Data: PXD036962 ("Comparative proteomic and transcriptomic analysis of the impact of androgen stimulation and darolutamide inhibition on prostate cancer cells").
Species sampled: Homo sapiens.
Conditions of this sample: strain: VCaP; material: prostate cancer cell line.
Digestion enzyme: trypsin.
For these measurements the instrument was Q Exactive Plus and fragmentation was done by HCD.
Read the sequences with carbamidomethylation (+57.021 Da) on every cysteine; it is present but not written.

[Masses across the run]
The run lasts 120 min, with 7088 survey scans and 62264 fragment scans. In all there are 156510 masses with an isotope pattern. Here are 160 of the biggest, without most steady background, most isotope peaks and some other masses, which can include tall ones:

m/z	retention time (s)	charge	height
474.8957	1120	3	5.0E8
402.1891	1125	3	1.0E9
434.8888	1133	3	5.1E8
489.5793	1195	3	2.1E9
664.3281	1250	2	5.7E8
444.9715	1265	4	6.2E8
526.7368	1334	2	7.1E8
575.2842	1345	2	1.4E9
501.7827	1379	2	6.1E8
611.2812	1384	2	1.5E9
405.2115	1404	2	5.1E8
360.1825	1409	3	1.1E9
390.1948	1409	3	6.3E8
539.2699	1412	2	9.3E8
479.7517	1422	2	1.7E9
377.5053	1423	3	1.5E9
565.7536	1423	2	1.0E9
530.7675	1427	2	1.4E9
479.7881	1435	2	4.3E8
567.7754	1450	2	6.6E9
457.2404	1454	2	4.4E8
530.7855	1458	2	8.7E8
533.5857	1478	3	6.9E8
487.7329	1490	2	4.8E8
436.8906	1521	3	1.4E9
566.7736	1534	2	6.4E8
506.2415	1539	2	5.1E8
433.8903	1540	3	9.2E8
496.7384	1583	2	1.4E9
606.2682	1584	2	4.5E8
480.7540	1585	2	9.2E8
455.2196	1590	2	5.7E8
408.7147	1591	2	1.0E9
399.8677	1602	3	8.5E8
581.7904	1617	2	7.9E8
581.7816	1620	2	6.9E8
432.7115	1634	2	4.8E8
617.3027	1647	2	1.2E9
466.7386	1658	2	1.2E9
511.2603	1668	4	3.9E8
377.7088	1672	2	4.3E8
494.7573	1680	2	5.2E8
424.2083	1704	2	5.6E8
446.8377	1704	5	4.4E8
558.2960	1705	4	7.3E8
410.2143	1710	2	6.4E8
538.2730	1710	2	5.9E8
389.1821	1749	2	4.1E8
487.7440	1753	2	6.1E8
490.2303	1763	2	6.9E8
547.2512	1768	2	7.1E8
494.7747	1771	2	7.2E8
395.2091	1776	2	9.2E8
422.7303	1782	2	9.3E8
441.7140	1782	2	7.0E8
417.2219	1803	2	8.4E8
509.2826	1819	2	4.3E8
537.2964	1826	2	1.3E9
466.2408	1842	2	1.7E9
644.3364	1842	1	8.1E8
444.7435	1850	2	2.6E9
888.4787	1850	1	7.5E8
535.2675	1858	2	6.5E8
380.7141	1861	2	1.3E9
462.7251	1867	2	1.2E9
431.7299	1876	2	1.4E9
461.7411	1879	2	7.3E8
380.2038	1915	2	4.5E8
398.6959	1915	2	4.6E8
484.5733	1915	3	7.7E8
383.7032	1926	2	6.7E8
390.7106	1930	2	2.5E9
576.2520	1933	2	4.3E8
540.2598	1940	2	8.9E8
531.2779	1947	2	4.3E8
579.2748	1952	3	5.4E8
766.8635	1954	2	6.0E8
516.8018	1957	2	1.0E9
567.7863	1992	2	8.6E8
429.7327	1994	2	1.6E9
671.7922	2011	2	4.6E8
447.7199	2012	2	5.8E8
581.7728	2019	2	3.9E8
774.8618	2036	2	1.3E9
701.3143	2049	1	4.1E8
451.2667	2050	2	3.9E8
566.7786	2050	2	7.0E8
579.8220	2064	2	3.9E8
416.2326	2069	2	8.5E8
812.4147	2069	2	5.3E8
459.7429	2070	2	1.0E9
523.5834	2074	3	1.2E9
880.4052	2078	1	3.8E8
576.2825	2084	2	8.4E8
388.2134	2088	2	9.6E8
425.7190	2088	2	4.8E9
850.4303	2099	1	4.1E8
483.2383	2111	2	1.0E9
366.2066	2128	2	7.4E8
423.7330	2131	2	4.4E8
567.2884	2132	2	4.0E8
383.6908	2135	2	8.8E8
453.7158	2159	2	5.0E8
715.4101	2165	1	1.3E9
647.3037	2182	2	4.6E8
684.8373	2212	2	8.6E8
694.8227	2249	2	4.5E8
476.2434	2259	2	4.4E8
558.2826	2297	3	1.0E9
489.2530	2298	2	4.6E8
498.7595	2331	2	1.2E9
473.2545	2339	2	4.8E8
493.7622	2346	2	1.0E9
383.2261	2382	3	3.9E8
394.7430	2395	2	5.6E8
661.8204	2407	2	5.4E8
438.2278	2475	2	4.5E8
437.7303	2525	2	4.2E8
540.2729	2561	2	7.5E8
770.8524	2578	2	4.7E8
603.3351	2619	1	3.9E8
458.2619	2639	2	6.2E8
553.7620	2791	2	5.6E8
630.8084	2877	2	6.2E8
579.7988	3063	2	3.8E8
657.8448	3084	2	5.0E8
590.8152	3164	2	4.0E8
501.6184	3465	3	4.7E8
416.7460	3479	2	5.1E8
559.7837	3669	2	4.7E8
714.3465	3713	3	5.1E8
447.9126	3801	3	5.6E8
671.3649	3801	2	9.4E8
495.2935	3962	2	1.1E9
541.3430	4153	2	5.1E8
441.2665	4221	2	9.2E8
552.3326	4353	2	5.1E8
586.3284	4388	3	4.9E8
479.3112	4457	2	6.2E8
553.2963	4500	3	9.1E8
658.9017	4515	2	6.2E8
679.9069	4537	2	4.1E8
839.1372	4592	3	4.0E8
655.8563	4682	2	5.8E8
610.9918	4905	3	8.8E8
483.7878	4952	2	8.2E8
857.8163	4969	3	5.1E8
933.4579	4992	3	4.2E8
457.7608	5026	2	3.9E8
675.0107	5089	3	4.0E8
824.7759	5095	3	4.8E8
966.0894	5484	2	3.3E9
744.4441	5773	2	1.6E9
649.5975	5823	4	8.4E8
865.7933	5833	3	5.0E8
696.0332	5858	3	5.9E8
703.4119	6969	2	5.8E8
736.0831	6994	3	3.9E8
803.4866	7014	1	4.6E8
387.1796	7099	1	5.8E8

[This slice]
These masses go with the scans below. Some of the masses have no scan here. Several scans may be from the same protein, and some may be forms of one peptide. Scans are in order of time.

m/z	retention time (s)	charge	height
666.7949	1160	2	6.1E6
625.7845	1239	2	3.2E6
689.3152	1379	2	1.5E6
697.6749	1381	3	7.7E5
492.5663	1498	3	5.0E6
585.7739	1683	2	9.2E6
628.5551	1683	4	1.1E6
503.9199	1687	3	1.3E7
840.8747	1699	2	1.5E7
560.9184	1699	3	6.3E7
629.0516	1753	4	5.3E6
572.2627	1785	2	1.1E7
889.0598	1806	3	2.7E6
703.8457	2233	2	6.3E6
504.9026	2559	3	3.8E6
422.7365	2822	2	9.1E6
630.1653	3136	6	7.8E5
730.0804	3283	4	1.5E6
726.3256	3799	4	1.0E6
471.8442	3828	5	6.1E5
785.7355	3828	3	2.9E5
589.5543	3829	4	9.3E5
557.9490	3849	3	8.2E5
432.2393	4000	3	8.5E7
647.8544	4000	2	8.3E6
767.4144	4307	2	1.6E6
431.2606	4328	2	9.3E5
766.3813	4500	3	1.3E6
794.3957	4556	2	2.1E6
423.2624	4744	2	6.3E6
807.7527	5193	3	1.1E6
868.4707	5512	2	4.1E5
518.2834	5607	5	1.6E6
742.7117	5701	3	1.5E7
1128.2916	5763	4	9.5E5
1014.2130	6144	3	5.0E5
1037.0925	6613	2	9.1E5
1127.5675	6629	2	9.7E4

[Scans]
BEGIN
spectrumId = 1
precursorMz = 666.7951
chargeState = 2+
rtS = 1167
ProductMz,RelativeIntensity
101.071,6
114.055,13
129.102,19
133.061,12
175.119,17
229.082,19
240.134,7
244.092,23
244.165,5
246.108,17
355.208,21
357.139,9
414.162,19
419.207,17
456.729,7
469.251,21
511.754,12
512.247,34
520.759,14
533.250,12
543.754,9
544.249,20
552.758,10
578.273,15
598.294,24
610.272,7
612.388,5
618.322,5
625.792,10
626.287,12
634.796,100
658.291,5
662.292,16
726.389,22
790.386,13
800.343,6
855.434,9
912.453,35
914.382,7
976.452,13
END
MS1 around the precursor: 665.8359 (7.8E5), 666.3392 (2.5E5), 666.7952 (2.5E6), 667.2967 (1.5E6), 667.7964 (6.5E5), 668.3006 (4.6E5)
Candidate: (+42.01)-ADQGEKENPM(+15.99)R
Confidence in the match: 99%
Fragment ions:
- y1, 175.119
- y3, 419.207
- y4, 533.250
- y5, 662.292
- y6, 790.386
- y8, 976.452
- y9++, 552.758
- y10++, 610.272
- b1, 114.055
- b2, 229.082
- b3, 357.139
- b4, 414.162
- b7, 800.343
- b8, 914.382
- y3-CH4SO, 355.208
- y4-CH4SO, 469.251
- y5-CH4SO, 598.294
- y6-CH4SO, 726.389
- y7-CH4SO, 855.434
- y8-CH4SO, 912.453
- y9-CH4SO++, 520.759
- y9-H2O++, 543.754
- y9-NH3++, 544.249
- y10-CH4SO++, 578.273
- precursor-CH4SO++, 634.796
- immonium Q, 101.071

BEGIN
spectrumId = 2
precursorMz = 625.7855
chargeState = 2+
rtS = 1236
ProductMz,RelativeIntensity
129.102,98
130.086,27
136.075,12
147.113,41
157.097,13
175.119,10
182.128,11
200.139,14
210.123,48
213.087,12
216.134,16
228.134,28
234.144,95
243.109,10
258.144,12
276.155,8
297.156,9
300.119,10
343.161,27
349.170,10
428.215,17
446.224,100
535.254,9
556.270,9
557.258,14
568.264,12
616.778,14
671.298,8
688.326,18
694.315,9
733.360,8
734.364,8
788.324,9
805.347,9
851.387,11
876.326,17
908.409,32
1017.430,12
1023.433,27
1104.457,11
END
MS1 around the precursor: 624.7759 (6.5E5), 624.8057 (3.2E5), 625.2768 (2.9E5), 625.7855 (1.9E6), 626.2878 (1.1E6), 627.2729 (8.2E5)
Candidate: (+27.99)-KADGYNQPDSK
Confidence in the match: 90%
Fragment ions:
- y1, 147.113
- y2, 234.144
- y3, 349.170
- y4, 446.224
- y6, 688.326
- y7, 851.387
- y8, 908.409
- y9, 1023.433
- b1, 157.097
- b2, 228.134
- b3, 343.161
- b7, 805.347
- b9, 1017.430
- b10, 1104.457
- y1-NH3, 130.086
- y2-H2O, 216.134
- y4-H2O, 428.215
- y5-H2O, 556.270
- y5-NH3, 557.258
- y6-NH3, 671.298
- b2-H2O, 210.123
- b7-NH3, 788.324
- a1, 129.102
- a2, 200.139
- precursor-H2O++, 616.778
- internal PD, 213.087
- internal NQ, 243.109
- internal PDS, 300.119
- immonium Y, 136.075

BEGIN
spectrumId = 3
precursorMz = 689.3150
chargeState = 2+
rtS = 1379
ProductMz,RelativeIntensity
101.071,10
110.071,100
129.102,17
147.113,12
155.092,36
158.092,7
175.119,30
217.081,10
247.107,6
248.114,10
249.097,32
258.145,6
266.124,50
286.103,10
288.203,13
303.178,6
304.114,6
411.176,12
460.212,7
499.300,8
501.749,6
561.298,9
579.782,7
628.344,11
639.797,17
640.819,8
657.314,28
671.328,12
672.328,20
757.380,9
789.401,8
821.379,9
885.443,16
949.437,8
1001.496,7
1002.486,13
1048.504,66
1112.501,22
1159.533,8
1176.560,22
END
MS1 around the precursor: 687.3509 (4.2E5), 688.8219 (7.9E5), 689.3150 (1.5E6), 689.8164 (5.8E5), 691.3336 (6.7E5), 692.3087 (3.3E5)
Candidate: HQYQEEM(+15.99)IQR
Confidence in the match: 99%
Fragment ions:
- y1, 175.119
- y2, 303.178
- y6, 821.379
- y7, 949.437
- y8, 1112.501
- b2, 266.124
- y1-NH3, 158.092
- y4-CH4SO, 499.300
- y5-CH4SO, 628.344
- y6-CH4SO, 757.380
- y7-CH4SO, 885.443
- y8-CH4SO, 1048.504
- y9-CH4SO, 1176.560
- b2-H2O, 248.114
- b2-NH3, 249.097
- b3-H2O, 411.176
- precursor-CH4SO++, 657.314
- immonium Q, 101.071
- immonium H, 110.071

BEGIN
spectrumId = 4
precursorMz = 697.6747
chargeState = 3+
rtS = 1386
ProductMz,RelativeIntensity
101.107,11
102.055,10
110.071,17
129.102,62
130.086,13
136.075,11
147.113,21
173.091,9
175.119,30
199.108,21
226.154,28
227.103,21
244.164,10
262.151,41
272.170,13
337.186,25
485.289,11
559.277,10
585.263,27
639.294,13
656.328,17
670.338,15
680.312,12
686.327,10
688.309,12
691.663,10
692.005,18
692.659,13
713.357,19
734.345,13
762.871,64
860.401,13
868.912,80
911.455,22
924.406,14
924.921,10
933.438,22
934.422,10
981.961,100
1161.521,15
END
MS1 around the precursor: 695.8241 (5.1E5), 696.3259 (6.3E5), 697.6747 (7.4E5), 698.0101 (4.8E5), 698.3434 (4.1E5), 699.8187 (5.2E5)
Candidate: KPEPDAREEQPTGPPAESR
Confidence in the match: 99%
Fragment ions:
- y1, 175.119
- y2, 262.151
- y5, 559.277
- y6, 656.328
- y7, 713.357
- y9, 911.455
- y14++, 762.871
- y16++, 868.912
- y17++, 933.438
- y18++, 981.961
- b2, 226.154
- y16-NH3++, 860.401
- y17-NH3++, 924.921
- b3-H2O, 337.186
- a1, 101.107
- precursor-H2O+++, 691.663
- precursor-NH3+++, 692.005
- internal PT, 199.108
- internal PE, 227.103
- immonium E, 102.055

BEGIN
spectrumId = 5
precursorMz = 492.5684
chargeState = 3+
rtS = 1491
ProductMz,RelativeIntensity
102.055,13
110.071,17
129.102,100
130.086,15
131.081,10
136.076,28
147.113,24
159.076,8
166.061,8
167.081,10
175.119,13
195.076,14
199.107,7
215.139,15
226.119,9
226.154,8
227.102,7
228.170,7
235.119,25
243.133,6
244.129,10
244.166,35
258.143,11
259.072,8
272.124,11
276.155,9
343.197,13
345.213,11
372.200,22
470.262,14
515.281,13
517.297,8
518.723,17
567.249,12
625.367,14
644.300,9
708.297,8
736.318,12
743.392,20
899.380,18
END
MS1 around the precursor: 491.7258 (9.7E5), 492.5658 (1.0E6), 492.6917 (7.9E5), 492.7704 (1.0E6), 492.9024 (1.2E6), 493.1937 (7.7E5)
Candidate: VKDPHYAEMEEK
Confidence in the match: 99%
Fragment ions:
- y1, 147.113
- y2, 276.155
- y6, 736.318
- y7, 899.380
- y8++, 518.723
- y9++, 567.249
- b2, 228.170
- b3, 343.197
- y1-H2O, 129.102
- y1-NH3, 130.086
- y2-H2O, 258.143
- immonium E, 102.055
- immonium H, 110.071
- immonium Y, 136.076

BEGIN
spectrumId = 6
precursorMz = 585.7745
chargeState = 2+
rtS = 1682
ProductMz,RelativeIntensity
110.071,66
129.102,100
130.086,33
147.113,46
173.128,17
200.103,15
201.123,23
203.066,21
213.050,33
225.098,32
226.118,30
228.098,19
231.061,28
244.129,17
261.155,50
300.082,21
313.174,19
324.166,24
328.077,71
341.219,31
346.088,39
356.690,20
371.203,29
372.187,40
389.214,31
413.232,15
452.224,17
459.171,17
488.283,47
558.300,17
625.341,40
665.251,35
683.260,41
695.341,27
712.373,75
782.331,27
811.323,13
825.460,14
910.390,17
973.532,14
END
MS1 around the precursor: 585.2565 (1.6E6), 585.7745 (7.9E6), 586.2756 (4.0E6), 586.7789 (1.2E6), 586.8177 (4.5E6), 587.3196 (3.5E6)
Candidate: (+27.99)-DSDLSHVQNK
Confidence in the match: 90%
Fragment ions:
- y1, 147.113
- y2, 261.155
- y3, 389.214
- y4, 488.283
- y5, 625.341
- y5++, 313.174
- y6, 712.373
- y6++, 356.690
- y7, 825.460
- y7++, 413.232
- b2, 231.061
- b3, 346.088
- b4, 459.171
- b6, 683.260
- b7, 782.331
- b8, 910.390
- y1-H2O, 129.102
- y1-NH3, 130.086
- y2-NH3, 244.129
- y3-H2O, 371.203
- y3-NH3, 372.187
- y6-NH3, 695.341
- b2-H2O, 213.050
- b3-H2O, 328.077
- b6-H2O, 665.251
- a2, 203.066
- internal LS-CO, 173.128
- internal LS, 201.123
- internal SH, 225.098
- internal SHV, 324.166
- internal SHVQ, 452.224
- immonium H, 110.071

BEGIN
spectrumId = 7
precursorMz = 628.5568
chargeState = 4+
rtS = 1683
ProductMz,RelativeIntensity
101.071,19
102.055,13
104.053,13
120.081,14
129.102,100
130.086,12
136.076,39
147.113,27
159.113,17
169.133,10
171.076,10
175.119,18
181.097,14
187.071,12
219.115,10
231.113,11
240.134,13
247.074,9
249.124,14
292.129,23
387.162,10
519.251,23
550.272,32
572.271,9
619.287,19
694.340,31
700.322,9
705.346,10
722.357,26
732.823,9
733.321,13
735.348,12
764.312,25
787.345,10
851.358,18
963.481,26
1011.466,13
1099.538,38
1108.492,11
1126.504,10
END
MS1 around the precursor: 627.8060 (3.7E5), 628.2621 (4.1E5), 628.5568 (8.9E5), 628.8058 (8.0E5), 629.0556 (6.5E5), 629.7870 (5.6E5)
Candidate: GGKEEAAGDGPVSEKPPAESVGNGGSK
Confidence in the match: 90%
Fragment ions:
- y1, 147.113
- y6, 519.251
- y8, 705.346
- y12, 1099.538
- y12++, 550.272
- y15++, 722.357
- b6, 572.271
- b8, 700.322
- y1-H2O, 129.102
- y1-NH3, 130.086
- immonium E, 102.055

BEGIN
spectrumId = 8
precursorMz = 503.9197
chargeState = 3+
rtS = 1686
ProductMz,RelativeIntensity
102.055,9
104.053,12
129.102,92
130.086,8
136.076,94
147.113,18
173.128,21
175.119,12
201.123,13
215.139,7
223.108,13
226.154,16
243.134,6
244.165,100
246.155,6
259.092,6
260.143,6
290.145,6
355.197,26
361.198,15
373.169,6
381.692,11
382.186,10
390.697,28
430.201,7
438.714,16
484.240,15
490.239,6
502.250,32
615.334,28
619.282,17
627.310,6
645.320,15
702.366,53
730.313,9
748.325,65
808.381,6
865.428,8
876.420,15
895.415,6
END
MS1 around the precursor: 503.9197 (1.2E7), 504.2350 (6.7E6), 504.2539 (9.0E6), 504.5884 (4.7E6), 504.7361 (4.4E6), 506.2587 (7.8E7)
Candidate: KKDEGSYSLEEPK
Confidence in the match: 99%
Fragment ions:
- y1, 147.113
- y2, 244.165
- y4, 502.250
- y5, 615.334
- y6, 702.366
- y7, 865.428
- b2++, 129.102
- b6, 645.320
- b7, 808.381
- b8, 895.415
- y1-NH3, 130.086
- y2-H2O, 226.154
- b3-NH3, 355.197
- b4-NH3, 484.240
- b6-H2O, 627.310
- internal SL-CO, 173.128
- internal SL, 201.123
- internal LE-CO, 215.139
- internal LE, 243.134
- internal EE, 259.092
- internal KDE, 373.169
- immonium E, 102.055
- immonium Y, 136.076
Further peaks fit a co-eluting peptide: MKEEEWR/2 at m/z 504.23, with y1 175.119, b2 260.143, y2 361.198, y3 490.239, y4 619.282, y5 748.325, y6 876.420

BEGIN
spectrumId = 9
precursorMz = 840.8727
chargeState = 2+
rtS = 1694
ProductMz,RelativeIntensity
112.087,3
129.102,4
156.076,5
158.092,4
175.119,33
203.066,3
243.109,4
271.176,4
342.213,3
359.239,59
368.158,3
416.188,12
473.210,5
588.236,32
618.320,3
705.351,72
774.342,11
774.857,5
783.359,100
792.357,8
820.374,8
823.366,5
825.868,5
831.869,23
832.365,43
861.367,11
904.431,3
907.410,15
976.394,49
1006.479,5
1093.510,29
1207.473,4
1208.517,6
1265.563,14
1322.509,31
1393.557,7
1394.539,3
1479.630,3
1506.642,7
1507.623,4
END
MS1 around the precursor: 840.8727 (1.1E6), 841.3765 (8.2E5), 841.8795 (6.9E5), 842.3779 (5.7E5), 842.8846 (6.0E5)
Candidate: DSGRGDSVSDSGSDALR
Confidence in the match: 99%
Fragment ions:
- y1, 175.119
- y3, 359.239
- y6, 618.320
- y7, 705.351
- y8, 820.374
- y9, 907.410
- y10, 1006.479
- y11, 1093.510
- y13, 1265.563
- y16++, 783.359
- b2, 203.066
- b4, 416.188
- b5, 473.210
- b6, 588.236
- b8, 774.342
- b9, 861.367
- b10, 976.394
- b13, 1207.473
- b14, 1322.509
- y1-NH3, 158.092
- y2-NH3, 271.176
- y3-NH3, 342.213
- precursor-H2O++, 831.869
- precursor-NH3++, 832.365
- immonium R-NH3, 112.087

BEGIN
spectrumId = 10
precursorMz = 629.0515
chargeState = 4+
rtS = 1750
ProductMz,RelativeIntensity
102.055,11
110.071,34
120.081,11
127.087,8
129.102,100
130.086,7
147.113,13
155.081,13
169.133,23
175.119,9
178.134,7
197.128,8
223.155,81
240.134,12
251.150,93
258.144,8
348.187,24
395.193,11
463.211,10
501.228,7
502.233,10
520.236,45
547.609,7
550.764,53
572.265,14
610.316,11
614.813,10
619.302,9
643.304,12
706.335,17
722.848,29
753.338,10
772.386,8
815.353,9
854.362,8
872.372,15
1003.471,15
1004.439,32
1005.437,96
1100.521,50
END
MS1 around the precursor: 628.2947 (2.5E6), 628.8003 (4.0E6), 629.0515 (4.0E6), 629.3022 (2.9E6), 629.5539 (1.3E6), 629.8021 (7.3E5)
Candidate: GGKEEAAGDGPVSEKPPAESVGN(+0.98)GGSK with an M+1 precursor
Confidence in the match: 90%
Fragment ions:
- y1, 147.113
- y4, 348.187
- y5, 463.211
- y6, 520.236
- y7, 619.302
- y8, 706.335
- y11, 1003.471
- y11++, 502.233
- y12, 1100.521
- y12++, 550.764
- y13++, 614.813
- y15++, 722.848
- y16++, 772.386
- y17+++, 547.609
- b5, 501.228
- b6, 572.265
- b7, 643.304
- b9, 815.353
- b10, 872.372
- y1-H2O, 129.102
- y1-NH3, 130.086
- b10-H2O, 854.362
- internal PPAE, 395.193
- immonium E, 102.055

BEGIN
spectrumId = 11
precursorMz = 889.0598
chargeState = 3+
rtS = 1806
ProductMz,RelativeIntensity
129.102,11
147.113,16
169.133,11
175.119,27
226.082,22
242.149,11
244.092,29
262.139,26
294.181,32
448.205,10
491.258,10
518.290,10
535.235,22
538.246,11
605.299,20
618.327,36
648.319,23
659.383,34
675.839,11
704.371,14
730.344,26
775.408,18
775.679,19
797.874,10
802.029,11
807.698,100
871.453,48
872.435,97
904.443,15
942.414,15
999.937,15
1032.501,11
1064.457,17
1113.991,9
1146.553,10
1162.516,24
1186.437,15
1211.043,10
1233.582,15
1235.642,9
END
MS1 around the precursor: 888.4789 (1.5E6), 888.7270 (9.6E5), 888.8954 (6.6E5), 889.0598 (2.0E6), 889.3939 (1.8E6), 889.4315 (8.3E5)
Candidate: ENPPVEDSSDEDDKRNQGNLYDK with an M+1 precursor
Confidence in the match: 90%
Fragment ions:
- y1, 147.113
- y2, 262.139
- y10, 1235.642
- y10++, 618.327
- y11++, 675.839
- y13++, 797.874
- y16++, 942.414
- y17++, 999.937
- y18++, 1064.457
- y19++, 1113.991
- y20++, 1162.516
- y21++, 1211.043
- y21+++, 807.698
- b2, 244.092
- y1-H2O, 129.102
- b2-H2O, 226.082
- internal PPV, 294.181
- internal PPVED, 538.246

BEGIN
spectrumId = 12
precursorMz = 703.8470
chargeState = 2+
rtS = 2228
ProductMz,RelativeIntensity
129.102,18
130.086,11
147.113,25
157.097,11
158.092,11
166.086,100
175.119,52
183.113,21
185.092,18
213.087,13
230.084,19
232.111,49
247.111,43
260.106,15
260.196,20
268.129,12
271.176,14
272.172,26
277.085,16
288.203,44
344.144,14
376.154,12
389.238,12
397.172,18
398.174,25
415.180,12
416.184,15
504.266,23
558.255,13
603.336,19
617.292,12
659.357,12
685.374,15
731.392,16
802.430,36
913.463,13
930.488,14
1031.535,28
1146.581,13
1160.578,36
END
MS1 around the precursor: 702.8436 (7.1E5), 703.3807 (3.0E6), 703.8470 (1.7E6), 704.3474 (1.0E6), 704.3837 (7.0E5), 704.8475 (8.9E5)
Candidate: VM(+15.99)ETQAQVDELK
Confidence in the match: 99%
Fragment ions:
- y1, 147.113
- y2, 260.196
- y3, 389.238
- y4, 504.266
- y5, 603.336
- y6, 731.392
- y7, 802.430
- y8, 930.488
- y9, 1031.535
- y10, 1160.578
- b2, 247.111
- b3, 376.154
- y1-H2O, 129.102
- y1-NH3, 130.086
- y8-NH3, 913.463
- b2-CH4SO, 183.113
- internal VDE, 344.144

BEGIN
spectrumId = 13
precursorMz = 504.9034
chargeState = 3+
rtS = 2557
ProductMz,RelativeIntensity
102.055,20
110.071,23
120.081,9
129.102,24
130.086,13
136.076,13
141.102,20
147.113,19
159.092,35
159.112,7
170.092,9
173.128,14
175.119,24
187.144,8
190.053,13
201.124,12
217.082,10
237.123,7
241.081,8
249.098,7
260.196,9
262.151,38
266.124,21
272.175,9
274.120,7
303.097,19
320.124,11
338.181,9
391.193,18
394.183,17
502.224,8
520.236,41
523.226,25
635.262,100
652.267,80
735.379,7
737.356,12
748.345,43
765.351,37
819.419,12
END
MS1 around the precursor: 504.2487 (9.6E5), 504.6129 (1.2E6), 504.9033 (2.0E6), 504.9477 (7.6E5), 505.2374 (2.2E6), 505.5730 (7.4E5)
Candidate: HQGAEELLDEESR
Confidence in the match: 99%
Fragment ions:
- y1, 175.119
- y2, 262.151
- y3, 391.193
- y4, 520.236
- y5, 635.262
- y6, 748.345
- b2, 266.124
- b4, 394.183
- b5, 523.226
- b6, 652.267
- b7, 765.351
- y4-H2O, 502.224
- b2-NH3, 249.098
- a7, 737.356
- internal ES, 217.082
- immonium E, 102.055
- immonium H, 110.071

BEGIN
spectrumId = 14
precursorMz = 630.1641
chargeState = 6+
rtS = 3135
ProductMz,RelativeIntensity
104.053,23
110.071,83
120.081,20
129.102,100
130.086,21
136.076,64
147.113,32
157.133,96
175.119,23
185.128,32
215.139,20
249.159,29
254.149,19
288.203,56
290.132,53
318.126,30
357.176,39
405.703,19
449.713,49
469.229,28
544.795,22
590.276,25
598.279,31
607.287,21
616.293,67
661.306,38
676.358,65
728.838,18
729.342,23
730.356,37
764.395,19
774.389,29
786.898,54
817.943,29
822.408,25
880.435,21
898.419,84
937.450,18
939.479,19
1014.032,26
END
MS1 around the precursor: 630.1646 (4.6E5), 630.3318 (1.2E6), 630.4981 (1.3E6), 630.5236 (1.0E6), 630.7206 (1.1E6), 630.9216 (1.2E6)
Candidate: TPASSTAPPISSGPGALASVPASHPAHGLAPHESQLHLK
Confidence in the match: 60%
Fragment ions:
- y1, 147.113
- y9++, 544.795
- y15++, 817.943
- y19++, 1014.032
- y19+++, 676.358
- b4, 357.176
- b7, 616.293
- y1-H2O, 129.102
- y1-NH3, 130.086
- b7-H2O, 598.279
- immonium H, 110.071
Further peaks fit a co-eluting peptide: ALSDHHIYLEGTLLKPNM(+15.99)VTPGHACTQK/5 at m/z 630.32, with b2 185.128, y5 607.287, b6 661.306, b7 774.389, y8 898.419, b8 937.450

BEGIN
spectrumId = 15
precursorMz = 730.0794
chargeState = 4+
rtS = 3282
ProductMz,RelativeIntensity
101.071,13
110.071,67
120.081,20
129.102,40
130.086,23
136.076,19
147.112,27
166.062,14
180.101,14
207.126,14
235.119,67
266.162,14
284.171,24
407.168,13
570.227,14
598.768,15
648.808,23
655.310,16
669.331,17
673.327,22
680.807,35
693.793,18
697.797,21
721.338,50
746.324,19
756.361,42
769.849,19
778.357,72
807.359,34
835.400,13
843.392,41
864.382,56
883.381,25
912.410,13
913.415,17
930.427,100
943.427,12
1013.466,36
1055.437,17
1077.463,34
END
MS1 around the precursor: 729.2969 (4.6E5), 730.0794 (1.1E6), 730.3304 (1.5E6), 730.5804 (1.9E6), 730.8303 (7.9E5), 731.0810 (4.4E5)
Candidate: GDPHYSFNHPFSINNLM(+15.99)SSSEQQHK
Confidence in the match: 99%
Fragment ions:
- y1, 147.112
- y2, 284.171
- y5, 669.331
- y6, 756.361
- y7, 843.392
- y8, 930.427
- y9, 1077.463
- b4, 407.168
- b5, 570.227
- b9, 1055.437
- b12++, 693.793
- b14++, 807.359
- b15++, 864.382
- y1-H2O, 129.102
- y1-NH3, 130.086
- y2-H2O, 266.162
- y8-H2O, 912.410
- y9-CH4SO, 1013.466
- internal PH-CO, 207.126
- internal PH, 235.119
- internal PFSINN, 673.327
- internal PHYSFN, 746.324
- immonium Q, 101.071
- immonium H, 110.071
- immonium F, 120.081
- immonium Y, 136.076

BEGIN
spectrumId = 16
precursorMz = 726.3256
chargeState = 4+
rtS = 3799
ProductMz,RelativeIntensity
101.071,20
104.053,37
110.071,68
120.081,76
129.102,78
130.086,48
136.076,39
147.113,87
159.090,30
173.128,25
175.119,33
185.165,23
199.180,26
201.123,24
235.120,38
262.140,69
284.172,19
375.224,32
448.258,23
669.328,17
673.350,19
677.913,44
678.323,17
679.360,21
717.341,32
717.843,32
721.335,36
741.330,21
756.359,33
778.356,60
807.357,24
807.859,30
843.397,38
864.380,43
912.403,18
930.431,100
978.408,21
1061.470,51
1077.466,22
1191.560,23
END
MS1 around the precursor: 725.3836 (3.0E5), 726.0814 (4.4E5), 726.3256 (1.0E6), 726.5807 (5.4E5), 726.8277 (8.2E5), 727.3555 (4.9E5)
Candidate: GDPHYSFNHPFSINNLMSSSEQQHK with an M+1 precursor
Confidence in the match: 45%
Other contenders: GDPHYSFNHPFSINN(+0.98)LMSSSEQQHK - 10%; GDPHYSFNHPFSIN(+0.98)NLMSSSEQQHK - 10%; GDPHYSFN(+0.98)HPFSINNLMSSSEQQHK - 10%
Fragment ions, assuming the first:
- y1, 147.113
- y2, 284.172
- y5, 669.328
- y6, 756.359
- y7, 843.397
- y8, 930.431
- y9, 1061.470
- b14++, 807.357
- b15++, 864.380
- y1-H2O, 129.102
- y1-NH3, 130.086
- y4-NH3++, 262.140
- y8-H2O, 912.403
- b13-H2O++, 741.330
- internal SI-CO, 173.128
- internal SI, 201.123
- internal PH, 235.120
- immonium Q, 101.071
- immonium M, 104.053
- immonium H, 110.071
- immonium F, 120.081
- immonium Y, 136.076
- b14++ M+1, 807.859

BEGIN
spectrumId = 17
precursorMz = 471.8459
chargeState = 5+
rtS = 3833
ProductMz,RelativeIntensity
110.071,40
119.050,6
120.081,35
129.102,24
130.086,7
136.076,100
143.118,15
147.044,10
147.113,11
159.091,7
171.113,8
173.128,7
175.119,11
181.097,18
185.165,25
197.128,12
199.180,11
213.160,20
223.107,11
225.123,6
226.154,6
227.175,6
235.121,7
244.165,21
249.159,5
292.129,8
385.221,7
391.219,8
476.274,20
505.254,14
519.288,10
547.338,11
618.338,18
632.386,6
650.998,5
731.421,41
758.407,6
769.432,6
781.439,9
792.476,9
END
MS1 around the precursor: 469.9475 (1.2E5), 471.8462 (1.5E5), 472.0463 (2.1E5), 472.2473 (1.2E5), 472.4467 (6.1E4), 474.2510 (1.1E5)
Candidate: YQLGSSFHSHLSELHIFQPK
Confidence in the match: 90%
Fragment ions:
- y1, 147.113
- y2, 244.165
- y4, 519.288
- y6, 769.432
- y6++, 385.221
- y17+++, 650.998
- b2, 292.129
- y1-H2O, 129.102
- y1-NH3, 130.086
- y2-H2O, 226.154
- internal LG-CO, 143.118
- internal LG, 171.113
- immonium H, 110.071
- immonium F, 120.081
- immonium Y, 136.076

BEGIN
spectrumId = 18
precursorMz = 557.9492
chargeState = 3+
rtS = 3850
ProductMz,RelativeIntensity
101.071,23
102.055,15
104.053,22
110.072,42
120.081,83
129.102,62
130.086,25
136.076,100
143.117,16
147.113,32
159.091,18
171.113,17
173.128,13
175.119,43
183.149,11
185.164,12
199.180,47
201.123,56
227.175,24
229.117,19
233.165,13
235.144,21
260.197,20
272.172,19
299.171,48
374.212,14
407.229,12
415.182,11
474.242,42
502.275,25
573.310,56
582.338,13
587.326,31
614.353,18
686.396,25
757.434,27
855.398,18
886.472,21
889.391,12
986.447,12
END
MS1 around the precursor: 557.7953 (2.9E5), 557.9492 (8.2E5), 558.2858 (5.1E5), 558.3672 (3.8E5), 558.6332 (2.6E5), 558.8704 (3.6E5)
Candidate: KFMVGYEMLAQAQR
Confidence in the match: 90%
Fragment ions:
- y1, 175.119
- y3, 374.212
- y4, 502.275
- y5, 573.310
- y6, 686.396
- b7, 855.398
- b8, 986.447
- immonium Q, 101.071
- immonium E, 102.055
- immonium M, 104.053
- immonium F, 120.081
- immonium Y, 136.076

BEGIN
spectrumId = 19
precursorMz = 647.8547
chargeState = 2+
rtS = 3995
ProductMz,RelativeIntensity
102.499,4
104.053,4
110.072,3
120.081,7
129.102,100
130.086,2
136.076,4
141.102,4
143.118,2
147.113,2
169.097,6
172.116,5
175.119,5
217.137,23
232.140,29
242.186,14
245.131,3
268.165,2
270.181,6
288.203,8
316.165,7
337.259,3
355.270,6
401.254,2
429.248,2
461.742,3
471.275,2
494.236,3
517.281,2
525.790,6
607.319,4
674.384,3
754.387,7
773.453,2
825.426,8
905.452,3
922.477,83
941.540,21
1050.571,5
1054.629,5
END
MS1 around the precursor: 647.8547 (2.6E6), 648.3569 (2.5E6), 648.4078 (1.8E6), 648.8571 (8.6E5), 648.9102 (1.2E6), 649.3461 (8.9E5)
Candidate: MLKPAFIFDGR
Confidence in the match: 99%
Fragment ions:
- y1, 175.119
- y2, 232.140
- y4, 494.236
- y5, 607.319
- y6, 754.387
- y7, 825.426
- y8, 922.477
- y8++, 461.742
- y9, 1050.571
- y9++, 525.790
- b2, 245.131
- y8-NH3, 905.452
- y9-NH3++, 517.281
- a2, 217.137
- internal PA-CO, 141.102
- internal PA, 169.097
- internal PAF, 316.165
- internal PAFI, 429.248
- immonium M, 104.053
- immonium F, 120.081
Further peaks fit a co-eluting peptide: LKLPAVVTADLR/2 at m/z 648.41, with b2 242.186, y2 288.203, b3 355.270, y6 674.384, y7 773.453, y9 941.540, y10 1054.629

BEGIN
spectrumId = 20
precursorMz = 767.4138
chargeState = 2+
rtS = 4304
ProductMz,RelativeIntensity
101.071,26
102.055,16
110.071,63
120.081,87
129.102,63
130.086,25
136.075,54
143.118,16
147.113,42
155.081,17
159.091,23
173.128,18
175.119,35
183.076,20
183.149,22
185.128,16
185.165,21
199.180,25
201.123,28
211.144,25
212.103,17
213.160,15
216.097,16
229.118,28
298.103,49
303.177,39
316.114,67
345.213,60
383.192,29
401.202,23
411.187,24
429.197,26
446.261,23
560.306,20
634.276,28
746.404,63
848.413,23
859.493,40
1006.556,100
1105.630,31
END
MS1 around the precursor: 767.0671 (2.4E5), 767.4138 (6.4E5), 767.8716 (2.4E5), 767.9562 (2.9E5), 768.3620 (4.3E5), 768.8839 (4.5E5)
Candidate: EADLVFISVNTPTK
Confidence in the match: 99%
Fragment ions:
- y1, 147.113
- y3, 345.213
- y4, 446.261
- y5, 560.306
- y7, 746.404
- y8, 859.493
- y9, 1006.556
- y10, 1105.630
- b3, 316.114
- b4, 429.197
- y1-H2O, 129.102
- y1-NH3, 130.086
- b2-H2O, 183.076
- b3-H2O, 298.103
- b4-H2O, 411.187
- a1, 102.055
- a4, 401.202
- internal IS-CO, 173.128
- internal LV-CO, 185.165
- internal IS, 201.123
- internal LV, 213.160
- internal NT, 216.097
- internal DL, 229.118
- immonium F, 120.081

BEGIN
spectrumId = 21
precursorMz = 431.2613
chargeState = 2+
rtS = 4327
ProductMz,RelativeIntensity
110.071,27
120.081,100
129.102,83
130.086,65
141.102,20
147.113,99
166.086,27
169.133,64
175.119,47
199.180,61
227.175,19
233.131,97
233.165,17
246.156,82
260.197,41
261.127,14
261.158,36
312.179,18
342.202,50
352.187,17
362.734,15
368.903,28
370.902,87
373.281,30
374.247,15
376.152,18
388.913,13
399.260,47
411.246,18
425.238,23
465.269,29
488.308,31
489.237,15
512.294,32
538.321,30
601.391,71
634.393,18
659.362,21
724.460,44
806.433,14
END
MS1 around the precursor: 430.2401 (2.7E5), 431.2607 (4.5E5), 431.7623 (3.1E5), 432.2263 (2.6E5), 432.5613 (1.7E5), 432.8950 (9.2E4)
Candidate: M(+15.99)ILDLLK
Confidence in the match: 95%
Fragment ions:
- y1, 147.113
- y2, 260.197
- y3, 373.281
- y4, 488.308
- y5, 601.391
- b2, 261.127
- b4, 489.237
- y1-H2O, 129.102
- y1-NH3, 130.086
- b4-CH4SO, 425.238
- b5-CH4SO, 538.321
- a2, 233.131
- precursor-CH4SO++, 399.260
- internal ILD, 342.202

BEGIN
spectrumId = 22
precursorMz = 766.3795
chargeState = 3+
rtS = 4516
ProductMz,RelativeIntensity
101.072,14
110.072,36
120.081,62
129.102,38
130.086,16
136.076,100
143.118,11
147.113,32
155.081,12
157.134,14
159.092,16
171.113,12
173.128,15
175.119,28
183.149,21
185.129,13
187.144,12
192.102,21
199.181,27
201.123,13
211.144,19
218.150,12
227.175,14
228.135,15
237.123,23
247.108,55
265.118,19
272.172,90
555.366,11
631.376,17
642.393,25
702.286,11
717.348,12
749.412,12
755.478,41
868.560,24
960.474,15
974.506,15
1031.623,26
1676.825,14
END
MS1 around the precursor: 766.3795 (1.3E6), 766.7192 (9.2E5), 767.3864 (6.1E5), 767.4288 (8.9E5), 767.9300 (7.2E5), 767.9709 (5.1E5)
Candidate: YTLPLYHAMM(+15.99)GGSEVAQTLAK
Confidence in the match: 50%
Other contenders: YTLPLYHAM(+15.99)MGGSEVAQTLAK - 40%
The fragments leave the site open.
Fragment ions, assuming the first:
- y1, 147.113
- y2, 218.150
- y6, 631.376
- y18++, 960.474
- b2, 265.118
- y1-H2O, 129.102
- y1-NH3, 130.086
- y2-NH3, 201.123
- b2-H2O, 247.108
- a2, 237.123
- immonium Q, 101.072
- immonium H, 110.072
- immonium Y, 136.076

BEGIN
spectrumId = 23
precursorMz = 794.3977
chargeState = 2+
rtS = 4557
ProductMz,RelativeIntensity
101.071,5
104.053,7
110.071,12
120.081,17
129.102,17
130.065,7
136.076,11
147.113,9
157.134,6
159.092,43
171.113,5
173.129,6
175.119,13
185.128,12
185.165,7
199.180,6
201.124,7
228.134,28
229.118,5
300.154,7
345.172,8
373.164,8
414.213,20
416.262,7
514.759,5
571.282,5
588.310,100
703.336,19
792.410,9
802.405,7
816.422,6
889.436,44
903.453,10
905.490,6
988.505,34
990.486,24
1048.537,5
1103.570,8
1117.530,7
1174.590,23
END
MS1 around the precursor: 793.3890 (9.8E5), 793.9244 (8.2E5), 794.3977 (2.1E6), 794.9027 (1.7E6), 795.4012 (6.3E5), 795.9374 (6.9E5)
Candidate: LNWWVSVDPTSQR
Confidence in the match: 99%
Fragment ions:
- y1, 175.119
- y5, 588.310
- y6, 703.336
- y7, 802.405
- y8, 889.436
- y9, 988.505
- y10, 1174.590
- b2, 228.134
- b3, 414.213
- y5-NH3, 571.282
- internal WW-CO, 345.172
- internal WW, 373.164
- immonium Q, 101.071
- immonium W, 159.092

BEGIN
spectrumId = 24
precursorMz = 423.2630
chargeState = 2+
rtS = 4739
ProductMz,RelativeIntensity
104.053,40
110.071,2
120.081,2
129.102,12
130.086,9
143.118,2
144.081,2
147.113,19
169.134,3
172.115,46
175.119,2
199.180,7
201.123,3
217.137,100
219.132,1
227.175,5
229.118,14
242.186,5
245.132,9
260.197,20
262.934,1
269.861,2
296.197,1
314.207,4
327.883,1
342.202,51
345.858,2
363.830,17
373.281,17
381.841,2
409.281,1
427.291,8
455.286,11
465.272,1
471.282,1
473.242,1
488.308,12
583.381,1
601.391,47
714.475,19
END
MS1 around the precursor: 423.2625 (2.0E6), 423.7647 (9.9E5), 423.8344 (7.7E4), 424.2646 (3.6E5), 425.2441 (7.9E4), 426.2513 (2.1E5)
Compared with scan 21, the neutral mass is about 16.00 Da lighter. Recurring here: scan 21's y1, y2, y3, y4 and y5. Moved by the same mass: scan 21's b2 to 245.132, b4 to 473.242.
Candidate: MILDLLK
Confidence in the match: 95%
Fragment ions:
- y1, 147.113
- y2, 260.197
- y3, 373.281
- y4, 488.308
- y5, 601.391
- y6, 714.475
- b2, 245.132
- b4, 473.242
- y1-H2O, 129.102
- y1-NH3, 130.086
- y2-H2O, 242.186
- y4-NH3, 471.282
- y5-H2O, 583.381
- a2, 217.137
- internal IL-CO, 199.180
- internal LD-CO, 201.123
- internal IL, 227.175
- internal LD, 229.118
- internal ILD, 342.202
- internal ILDL, 455.286
- immonium M, 104.053

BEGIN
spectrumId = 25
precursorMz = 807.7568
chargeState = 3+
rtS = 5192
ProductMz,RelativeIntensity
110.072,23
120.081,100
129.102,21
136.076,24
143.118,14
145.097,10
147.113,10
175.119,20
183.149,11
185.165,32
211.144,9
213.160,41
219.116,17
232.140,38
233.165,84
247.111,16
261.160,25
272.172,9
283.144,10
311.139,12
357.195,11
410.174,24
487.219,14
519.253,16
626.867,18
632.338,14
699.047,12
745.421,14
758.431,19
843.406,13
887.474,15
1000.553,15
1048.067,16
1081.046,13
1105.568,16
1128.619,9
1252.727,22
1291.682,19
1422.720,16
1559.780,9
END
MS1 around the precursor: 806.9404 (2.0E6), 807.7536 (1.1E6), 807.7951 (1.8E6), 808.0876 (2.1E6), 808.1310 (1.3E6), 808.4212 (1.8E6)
Candidate: FITATGGTLHMYQLEGLNWLR
Confidence in the match: 90%
Fragment ions:
- y1, 175.119
- y6, 758.431
- y7, 887.474
- y8, 1000.553
- y9, 1128.619
- y10, 1291.682
- y11, 1422.720
- y12, 1559.780
- y19++, 1081.046
- b2, 261.160
- a2, 233.165
- immonium H, 110.072
- immonium F, 120.081
- immonium Y, 136.076

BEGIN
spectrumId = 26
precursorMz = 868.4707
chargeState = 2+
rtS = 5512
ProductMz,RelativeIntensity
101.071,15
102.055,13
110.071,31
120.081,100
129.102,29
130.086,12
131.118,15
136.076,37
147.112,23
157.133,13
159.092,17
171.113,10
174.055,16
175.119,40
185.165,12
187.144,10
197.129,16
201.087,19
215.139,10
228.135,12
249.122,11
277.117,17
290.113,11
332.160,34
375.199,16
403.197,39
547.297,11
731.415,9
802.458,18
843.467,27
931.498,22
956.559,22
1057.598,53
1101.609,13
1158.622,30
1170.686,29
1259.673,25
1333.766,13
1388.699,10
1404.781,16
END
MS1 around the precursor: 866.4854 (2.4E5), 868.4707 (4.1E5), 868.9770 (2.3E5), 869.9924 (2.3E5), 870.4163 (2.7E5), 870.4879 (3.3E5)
Candidate: LW(+31.99)AYLTINQLLAER
Confidence in the match: 90%
Fragment ions:
- y1, 175.119
- y3, 375.199
- y7, 843.467
- y8, 956.559
- y9, 1057.598
- y10, 1170.686
- y12, 1404.781
- b2, 332.160
- b3, 403.197
- immonium Q, 101.071
- immonium E, 102.055
- immonium Y, 136.076
- immonium W, 159.092

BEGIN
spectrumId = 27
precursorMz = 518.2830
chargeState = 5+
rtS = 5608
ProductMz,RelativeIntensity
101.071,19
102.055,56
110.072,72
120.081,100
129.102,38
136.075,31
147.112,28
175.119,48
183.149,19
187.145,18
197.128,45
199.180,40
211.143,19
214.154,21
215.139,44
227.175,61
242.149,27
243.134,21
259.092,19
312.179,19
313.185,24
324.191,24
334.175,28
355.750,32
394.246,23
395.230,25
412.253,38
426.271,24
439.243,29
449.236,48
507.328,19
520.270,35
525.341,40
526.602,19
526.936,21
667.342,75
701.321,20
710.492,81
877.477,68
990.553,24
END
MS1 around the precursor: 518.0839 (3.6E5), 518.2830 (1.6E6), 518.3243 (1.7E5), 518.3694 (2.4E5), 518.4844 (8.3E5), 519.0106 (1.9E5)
Candidate: QLVALLEELSAEHYLPIFAHHR with an M+1 precursor
Confidence in the match: 99%
Fragment ions:
- y1, 175.119
- y2, 312.179
- y3, 449.236
- y4, 520.270
- y5, 667.342
- y5++, 334.175
- y7, 877.477
- y7++, 439.243
- y8, 990.553
- y13+++, 526.602
- b2, 242.149
- b4, 412.253
- b5, 525.341
- b3-NH3, 324.191
- b4-H2O, 394.246
- b4-NH3, 395.230
- b5-H2O, 507.328
- a1, 101.071
- a2, 214.154
- internal LP-CO, 183.149
- internal LL-CO, 199.180
- internal LP, 211.143
- internal LE-CO, 215.139
- internal LL, 227.175
- internal LE, 243.134
- internal EE, 259.092
- immonium E, 102.055
- immonium H, 110.072
- immonium F, 120.081
- immonium Y, 136.075
- y13+++ M+1, 526.936

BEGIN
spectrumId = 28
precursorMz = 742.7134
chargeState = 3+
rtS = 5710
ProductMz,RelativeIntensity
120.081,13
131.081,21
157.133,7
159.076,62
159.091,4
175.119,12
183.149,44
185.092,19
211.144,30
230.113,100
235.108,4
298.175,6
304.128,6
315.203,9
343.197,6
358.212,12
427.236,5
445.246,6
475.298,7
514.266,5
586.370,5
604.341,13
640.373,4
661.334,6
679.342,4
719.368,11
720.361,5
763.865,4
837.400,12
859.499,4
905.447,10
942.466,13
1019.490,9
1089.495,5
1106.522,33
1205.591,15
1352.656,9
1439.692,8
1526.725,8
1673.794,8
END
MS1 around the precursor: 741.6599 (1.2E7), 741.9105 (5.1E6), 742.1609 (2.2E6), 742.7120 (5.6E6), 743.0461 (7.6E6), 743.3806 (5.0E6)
Candidate: SAALPIFSSFVSNWDEATKR
Confidence in the match: 99%
Fragment ions:
- y1, 175.119
- y4, 475.298
- y5, 604.341
- y6, 719.368
- y7, 905.447
- y8, 1019.490
- y9, 1106.522
- y10, 1205.591
- y11, 1352.656
- y12, 1439.692
- y13, 1526.725
- y13++, 763.865
- y14, 1673.794
- y14++, 837.400
- y16++, 942.466
- b2, 159.076
- b3, 230.113
- b4, 343.197
- y9-NH3, 1089.495
- a2, 131.081
- a4, 315.203
- internal LP-CO, 183.149
- internal LP, 211.144
- internal FS, 235.108
- internal PIF, 358.212
- internal PIFS, 445.246
- internal PIFSSF, 679.342
- immonium F, 120.081
- immonium W, 159.091

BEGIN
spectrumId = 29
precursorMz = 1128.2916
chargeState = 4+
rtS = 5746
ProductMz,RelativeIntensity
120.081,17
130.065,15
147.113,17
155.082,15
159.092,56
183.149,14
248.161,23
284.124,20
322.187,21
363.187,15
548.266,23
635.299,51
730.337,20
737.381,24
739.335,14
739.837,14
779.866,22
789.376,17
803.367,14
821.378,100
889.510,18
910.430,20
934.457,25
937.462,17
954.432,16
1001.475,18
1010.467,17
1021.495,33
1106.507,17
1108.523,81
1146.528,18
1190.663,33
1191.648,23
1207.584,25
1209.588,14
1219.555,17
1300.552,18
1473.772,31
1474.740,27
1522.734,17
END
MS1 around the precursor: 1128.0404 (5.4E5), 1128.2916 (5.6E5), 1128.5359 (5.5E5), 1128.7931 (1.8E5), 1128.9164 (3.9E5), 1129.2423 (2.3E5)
Candidate: no confident match

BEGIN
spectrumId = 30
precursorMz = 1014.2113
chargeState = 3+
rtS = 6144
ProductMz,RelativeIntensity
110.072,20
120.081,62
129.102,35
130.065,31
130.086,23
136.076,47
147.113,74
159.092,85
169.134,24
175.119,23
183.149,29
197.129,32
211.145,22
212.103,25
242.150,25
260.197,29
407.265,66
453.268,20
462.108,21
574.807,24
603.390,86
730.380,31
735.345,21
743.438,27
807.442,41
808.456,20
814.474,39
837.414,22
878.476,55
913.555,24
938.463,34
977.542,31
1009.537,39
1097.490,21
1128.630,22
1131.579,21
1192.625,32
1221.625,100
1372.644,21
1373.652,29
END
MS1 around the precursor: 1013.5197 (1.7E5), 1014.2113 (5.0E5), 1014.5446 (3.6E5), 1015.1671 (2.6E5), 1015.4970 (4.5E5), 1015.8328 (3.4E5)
Candidate: QEPFHVVTPLLESWALSQVAGM(+15.99)PVFLK with an M+1 precursor
Confidence in the match: 90%
Fragment ions:
- y1, 147.113
- y2, 260.197
- y3, 407.265
- y5, 603.390
- y7, 807.442
- y8, 878.476
- y9, 977.542
- y11, 1192.625
- b7, 837.414
- b8, 938.463
- b10++, 574.807
- y1-H2O, 129.102
- y1-NH3, 130.086
- b10-NH3, 1131.579
- b13-H2O++, 730.380
- internal PV-CO, 169.134
- internal PL-CO, 183.149
- internal PV, 197.129
- internal PL, 211.145
- internal PLLE, 453.268
- immonium H, 110.072
- immonium F, 120.081
- immonium W, 159.092

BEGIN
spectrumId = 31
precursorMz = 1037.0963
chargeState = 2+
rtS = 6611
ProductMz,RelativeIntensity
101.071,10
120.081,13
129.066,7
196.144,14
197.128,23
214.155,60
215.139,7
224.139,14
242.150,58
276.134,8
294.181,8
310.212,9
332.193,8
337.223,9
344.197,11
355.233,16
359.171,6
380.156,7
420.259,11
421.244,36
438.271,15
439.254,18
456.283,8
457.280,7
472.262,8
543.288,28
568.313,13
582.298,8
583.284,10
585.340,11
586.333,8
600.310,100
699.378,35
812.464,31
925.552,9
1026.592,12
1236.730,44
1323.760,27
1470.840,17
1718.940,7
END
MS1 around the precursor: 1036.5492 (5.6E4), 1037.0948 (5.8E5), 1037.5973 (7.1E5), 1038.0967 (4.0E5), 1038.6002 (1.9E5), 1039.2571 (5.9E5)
Candidate: QIITFFSPLTILVGPNGAGK
Confidence in the match: 99%
Fragment ions:
- y4, 332.193
- y6, 543.288
- y7, 600.310
- y8, 699.378
- y9, 812.464
- y10, 925.552
- y11, 1026.592
- y13, 1236.730
- y14, 1323.760
- y15, 1470.840
- y17, 1718.940
- b2, 242.150
- b3, 355.233
- b4, 456.283
- y7-NH3, 583.284
- b2-H2O, 224.139
- b3-H2O, 337.223
- b4-H2O, 438.271
- b4-NH3, 439.254
- b5-H2O, 585.340
- a1, 101.071
- a2, 214.155
- internal GA, 129.066
- internal IT-H2O, 197.128
- internal IT, 215.139
- immonium F, 120.081

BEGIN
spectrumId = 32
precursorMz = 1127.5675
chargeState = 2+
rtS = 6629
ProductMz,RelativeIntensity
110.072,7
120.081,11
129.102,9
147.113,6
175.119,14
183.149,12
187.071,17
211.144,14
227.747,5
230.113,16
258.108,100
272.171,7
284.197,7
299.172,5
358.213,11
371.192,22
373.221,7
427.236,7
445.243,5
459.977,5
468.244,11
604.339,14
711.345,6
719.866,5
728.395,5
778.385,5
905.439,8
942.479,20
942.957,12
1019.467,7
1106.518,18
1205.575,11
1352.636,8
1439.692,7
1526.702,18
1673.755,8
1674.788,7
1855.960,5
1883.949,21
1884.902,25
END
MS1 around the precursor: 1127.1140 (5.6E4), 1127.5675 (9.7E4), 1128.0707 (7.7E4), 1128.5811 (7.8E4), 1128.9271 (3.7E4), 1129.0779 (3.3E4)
Relative to scan 28, the neutral mass is about 28.00 Da heavier. The peaks in common include scan 28's y5, y7, y9, y10, y11, y12, y13 and y16++. Shifted by that mass: scan 28's b3 to 258.108, b4 to 371.192.
Candidate: (+27.99)-SAALPIFSSFVSNWDEATKR
Confidence in the match: 85%
Fragment ions:
- y1, 175.119
- y5, 604.339
- y7, 905.439
- y9, 1106.518
- y10, 1205.575
- y11, 1352.636
- y12, 1439.692
- y13, 1526.702
- y16, 1883.949
- y16++, 942.479
- b2, 187.071
- b3, 258.108
- b4, 371.192
- b5, 468.244
- b7, 728.395
- y12-H2O++, 711.345
- a3, 230.113
- internal LP-CO, 183.149
- internal LP, 211.144
- internal PIF, 358.213
- internal PIFS, 445.243
- immonium F, 120.081

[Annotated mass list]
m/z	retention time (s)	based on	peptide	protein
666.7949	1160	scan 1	(+42.01)-ADQGEKENPM(+15.99)R	a variant or close relative of RPL11
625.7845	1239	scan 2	(+27.99)-KADGYNQPDSK	SYNCRIP (or a close relative)
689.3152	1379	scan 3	HQYQEEM(+15.99)IQR	OTUD7B
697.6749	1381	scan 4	KPEPDAREEQPTGPPAESR	OTUD7B
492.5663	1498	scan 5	VKDPHYAEMEEK	CHD3
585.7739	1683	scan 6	(+27.99)-DSDLSHVQNK	SYNCRIP
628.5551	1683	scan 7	GGKEEAAGDGPVSEKPPAESVGNGGSK	OTUD7B
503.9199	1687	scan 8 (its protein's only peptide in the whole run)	KKDEGSYSLEEPK	SDC1 (rests on one peptide)
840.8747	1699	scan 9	DSGRGDSVSDSGSDALR	PDCD4
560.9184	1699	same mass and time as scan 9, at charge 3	DSGRGDSVSDSGSDALR	PDCD4
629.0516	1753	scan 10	GGKEEAAGDGPVSEKPPAESVGN(+0.98)GGSK with an M+1 precursor	OTUD7B
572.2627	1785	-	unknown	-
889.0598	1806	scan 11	ENPPVEDSSDEDDKRNQGNLYDK with an M+1 precursor	STT3B
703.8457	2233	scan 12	VM(+15.99)ETQAQVDELK	VAMP7
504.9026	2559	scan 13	HQGAEELLDEESR	CCDC93
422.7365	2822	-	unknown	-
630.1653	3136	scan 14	TPASSTAPPISSGPGALASVPASHPAHGLAPHESQLHLK (uncertain)	FOXA1, if the peptide is right
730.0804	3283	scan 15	GDPHYSFNHPFSINNLM(+15.99)SSSEQQHK	FOXA1
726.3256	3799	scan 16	GDPHYSFNHPFSINNLMSSSEQQHK with an M+1 precursor (only a guess)	FOXA1, if the peptide is right
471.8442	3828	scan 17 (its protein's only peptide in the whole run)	YQLGSSFHSHLSELHIFQPK	ZNF525 (rests on one peptide)
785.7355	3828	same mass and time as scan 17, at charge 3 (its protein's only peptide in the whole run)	YQLGSSFHSHLSELHIFQPK	ZNF525 (rests on one peptide)
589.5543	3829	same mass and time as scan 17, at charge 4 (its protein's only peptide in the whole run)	YQLGSSFHSHLSELHIFQPK	ZNF525 (rests on one peptide)
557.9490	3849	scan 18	KFMVGYEMLAQAQR	GALT
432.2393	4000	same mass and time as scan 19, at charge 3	MLKPAFIFDGR	UGDH
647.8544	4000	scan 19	MLKPAFIFDGR	UGDH
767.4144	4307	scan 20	EADLVFISVNTPTK	UGDH
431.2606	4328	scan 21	M(+15.99)ILDLLK	PDCD4 (or a close relative)
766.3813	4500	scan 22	YTLPLYHAMM(+15.99)GGSEVAQTLAK (site uncertain)	RNPEP
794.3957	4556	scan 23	LNWWVSVDPTSQR	OTUD7B
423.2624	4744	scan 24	MILDLLK	PDCD4 (or a close relative)
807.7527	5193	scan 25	FITATGGTLHMYQLEGLNWLR	CHD3
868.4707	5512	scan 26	LW(+31.99)AYLTINQLLAER	ITIH2
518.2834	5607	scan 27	QLVALLEELSAEHYLPIFAHHR with an M+1 precursor	LRSAM1
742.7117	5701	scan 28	SAALPIFSSFVSNWDEATKR	RSL1D1
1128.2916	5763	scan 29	unknown	-
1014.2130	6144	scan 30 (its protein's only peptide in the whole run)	QEPFHVVTPLLESWALSQVAGM(+15.99)PVFLK with an M+1 precursor	SDSL (rests on one peptide)
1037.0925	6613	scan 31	QIITFFSPLTILVGPNGAGK	RAD50
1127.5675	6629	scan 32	(+27.99)-SAALPIFSSFVSNWDEATKR	RSL1D1

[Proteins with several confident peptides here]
- Scans 2 and 6: 2 peptides of Heterogeneous nuclear ribonucleoprotein Q (SYNCRIP, O60506). These scans cover residues 82-91 and 566-576 of its 623 residues. 1 of the peptides could also come from a close relative.
- Scans 3, 4, 7, 10 and 23: 4 peptides of OTU domain-containing protein 7B (OTUD7B, Q6GQQ9). These scans cover residues 170-182, 561-587, 621-630 and 666-684 of its 843 residues.
- Scans 5 and 25: 2 peptides of Chromodomain-helicase-DNA-binding protein 3 (CHD3, Q12873). These scans cover residues 609-620 and 728-748 of its 2000 residues.
- Scans 9, 21 and 24: 2 peptides of Programmed cell death protein 4 (PDCD4, Q53EL6). These scans cover residues 70-86 and 382-388 of its 469 residues. 1 of the peptides could also come from a close relative.
- Scans 19 and 20: 2 peptides of UDP-glucose 6-dehydrogenase (UGDH, O60701). These scans cover residues 81-94 and 432-442 of its 494 residues.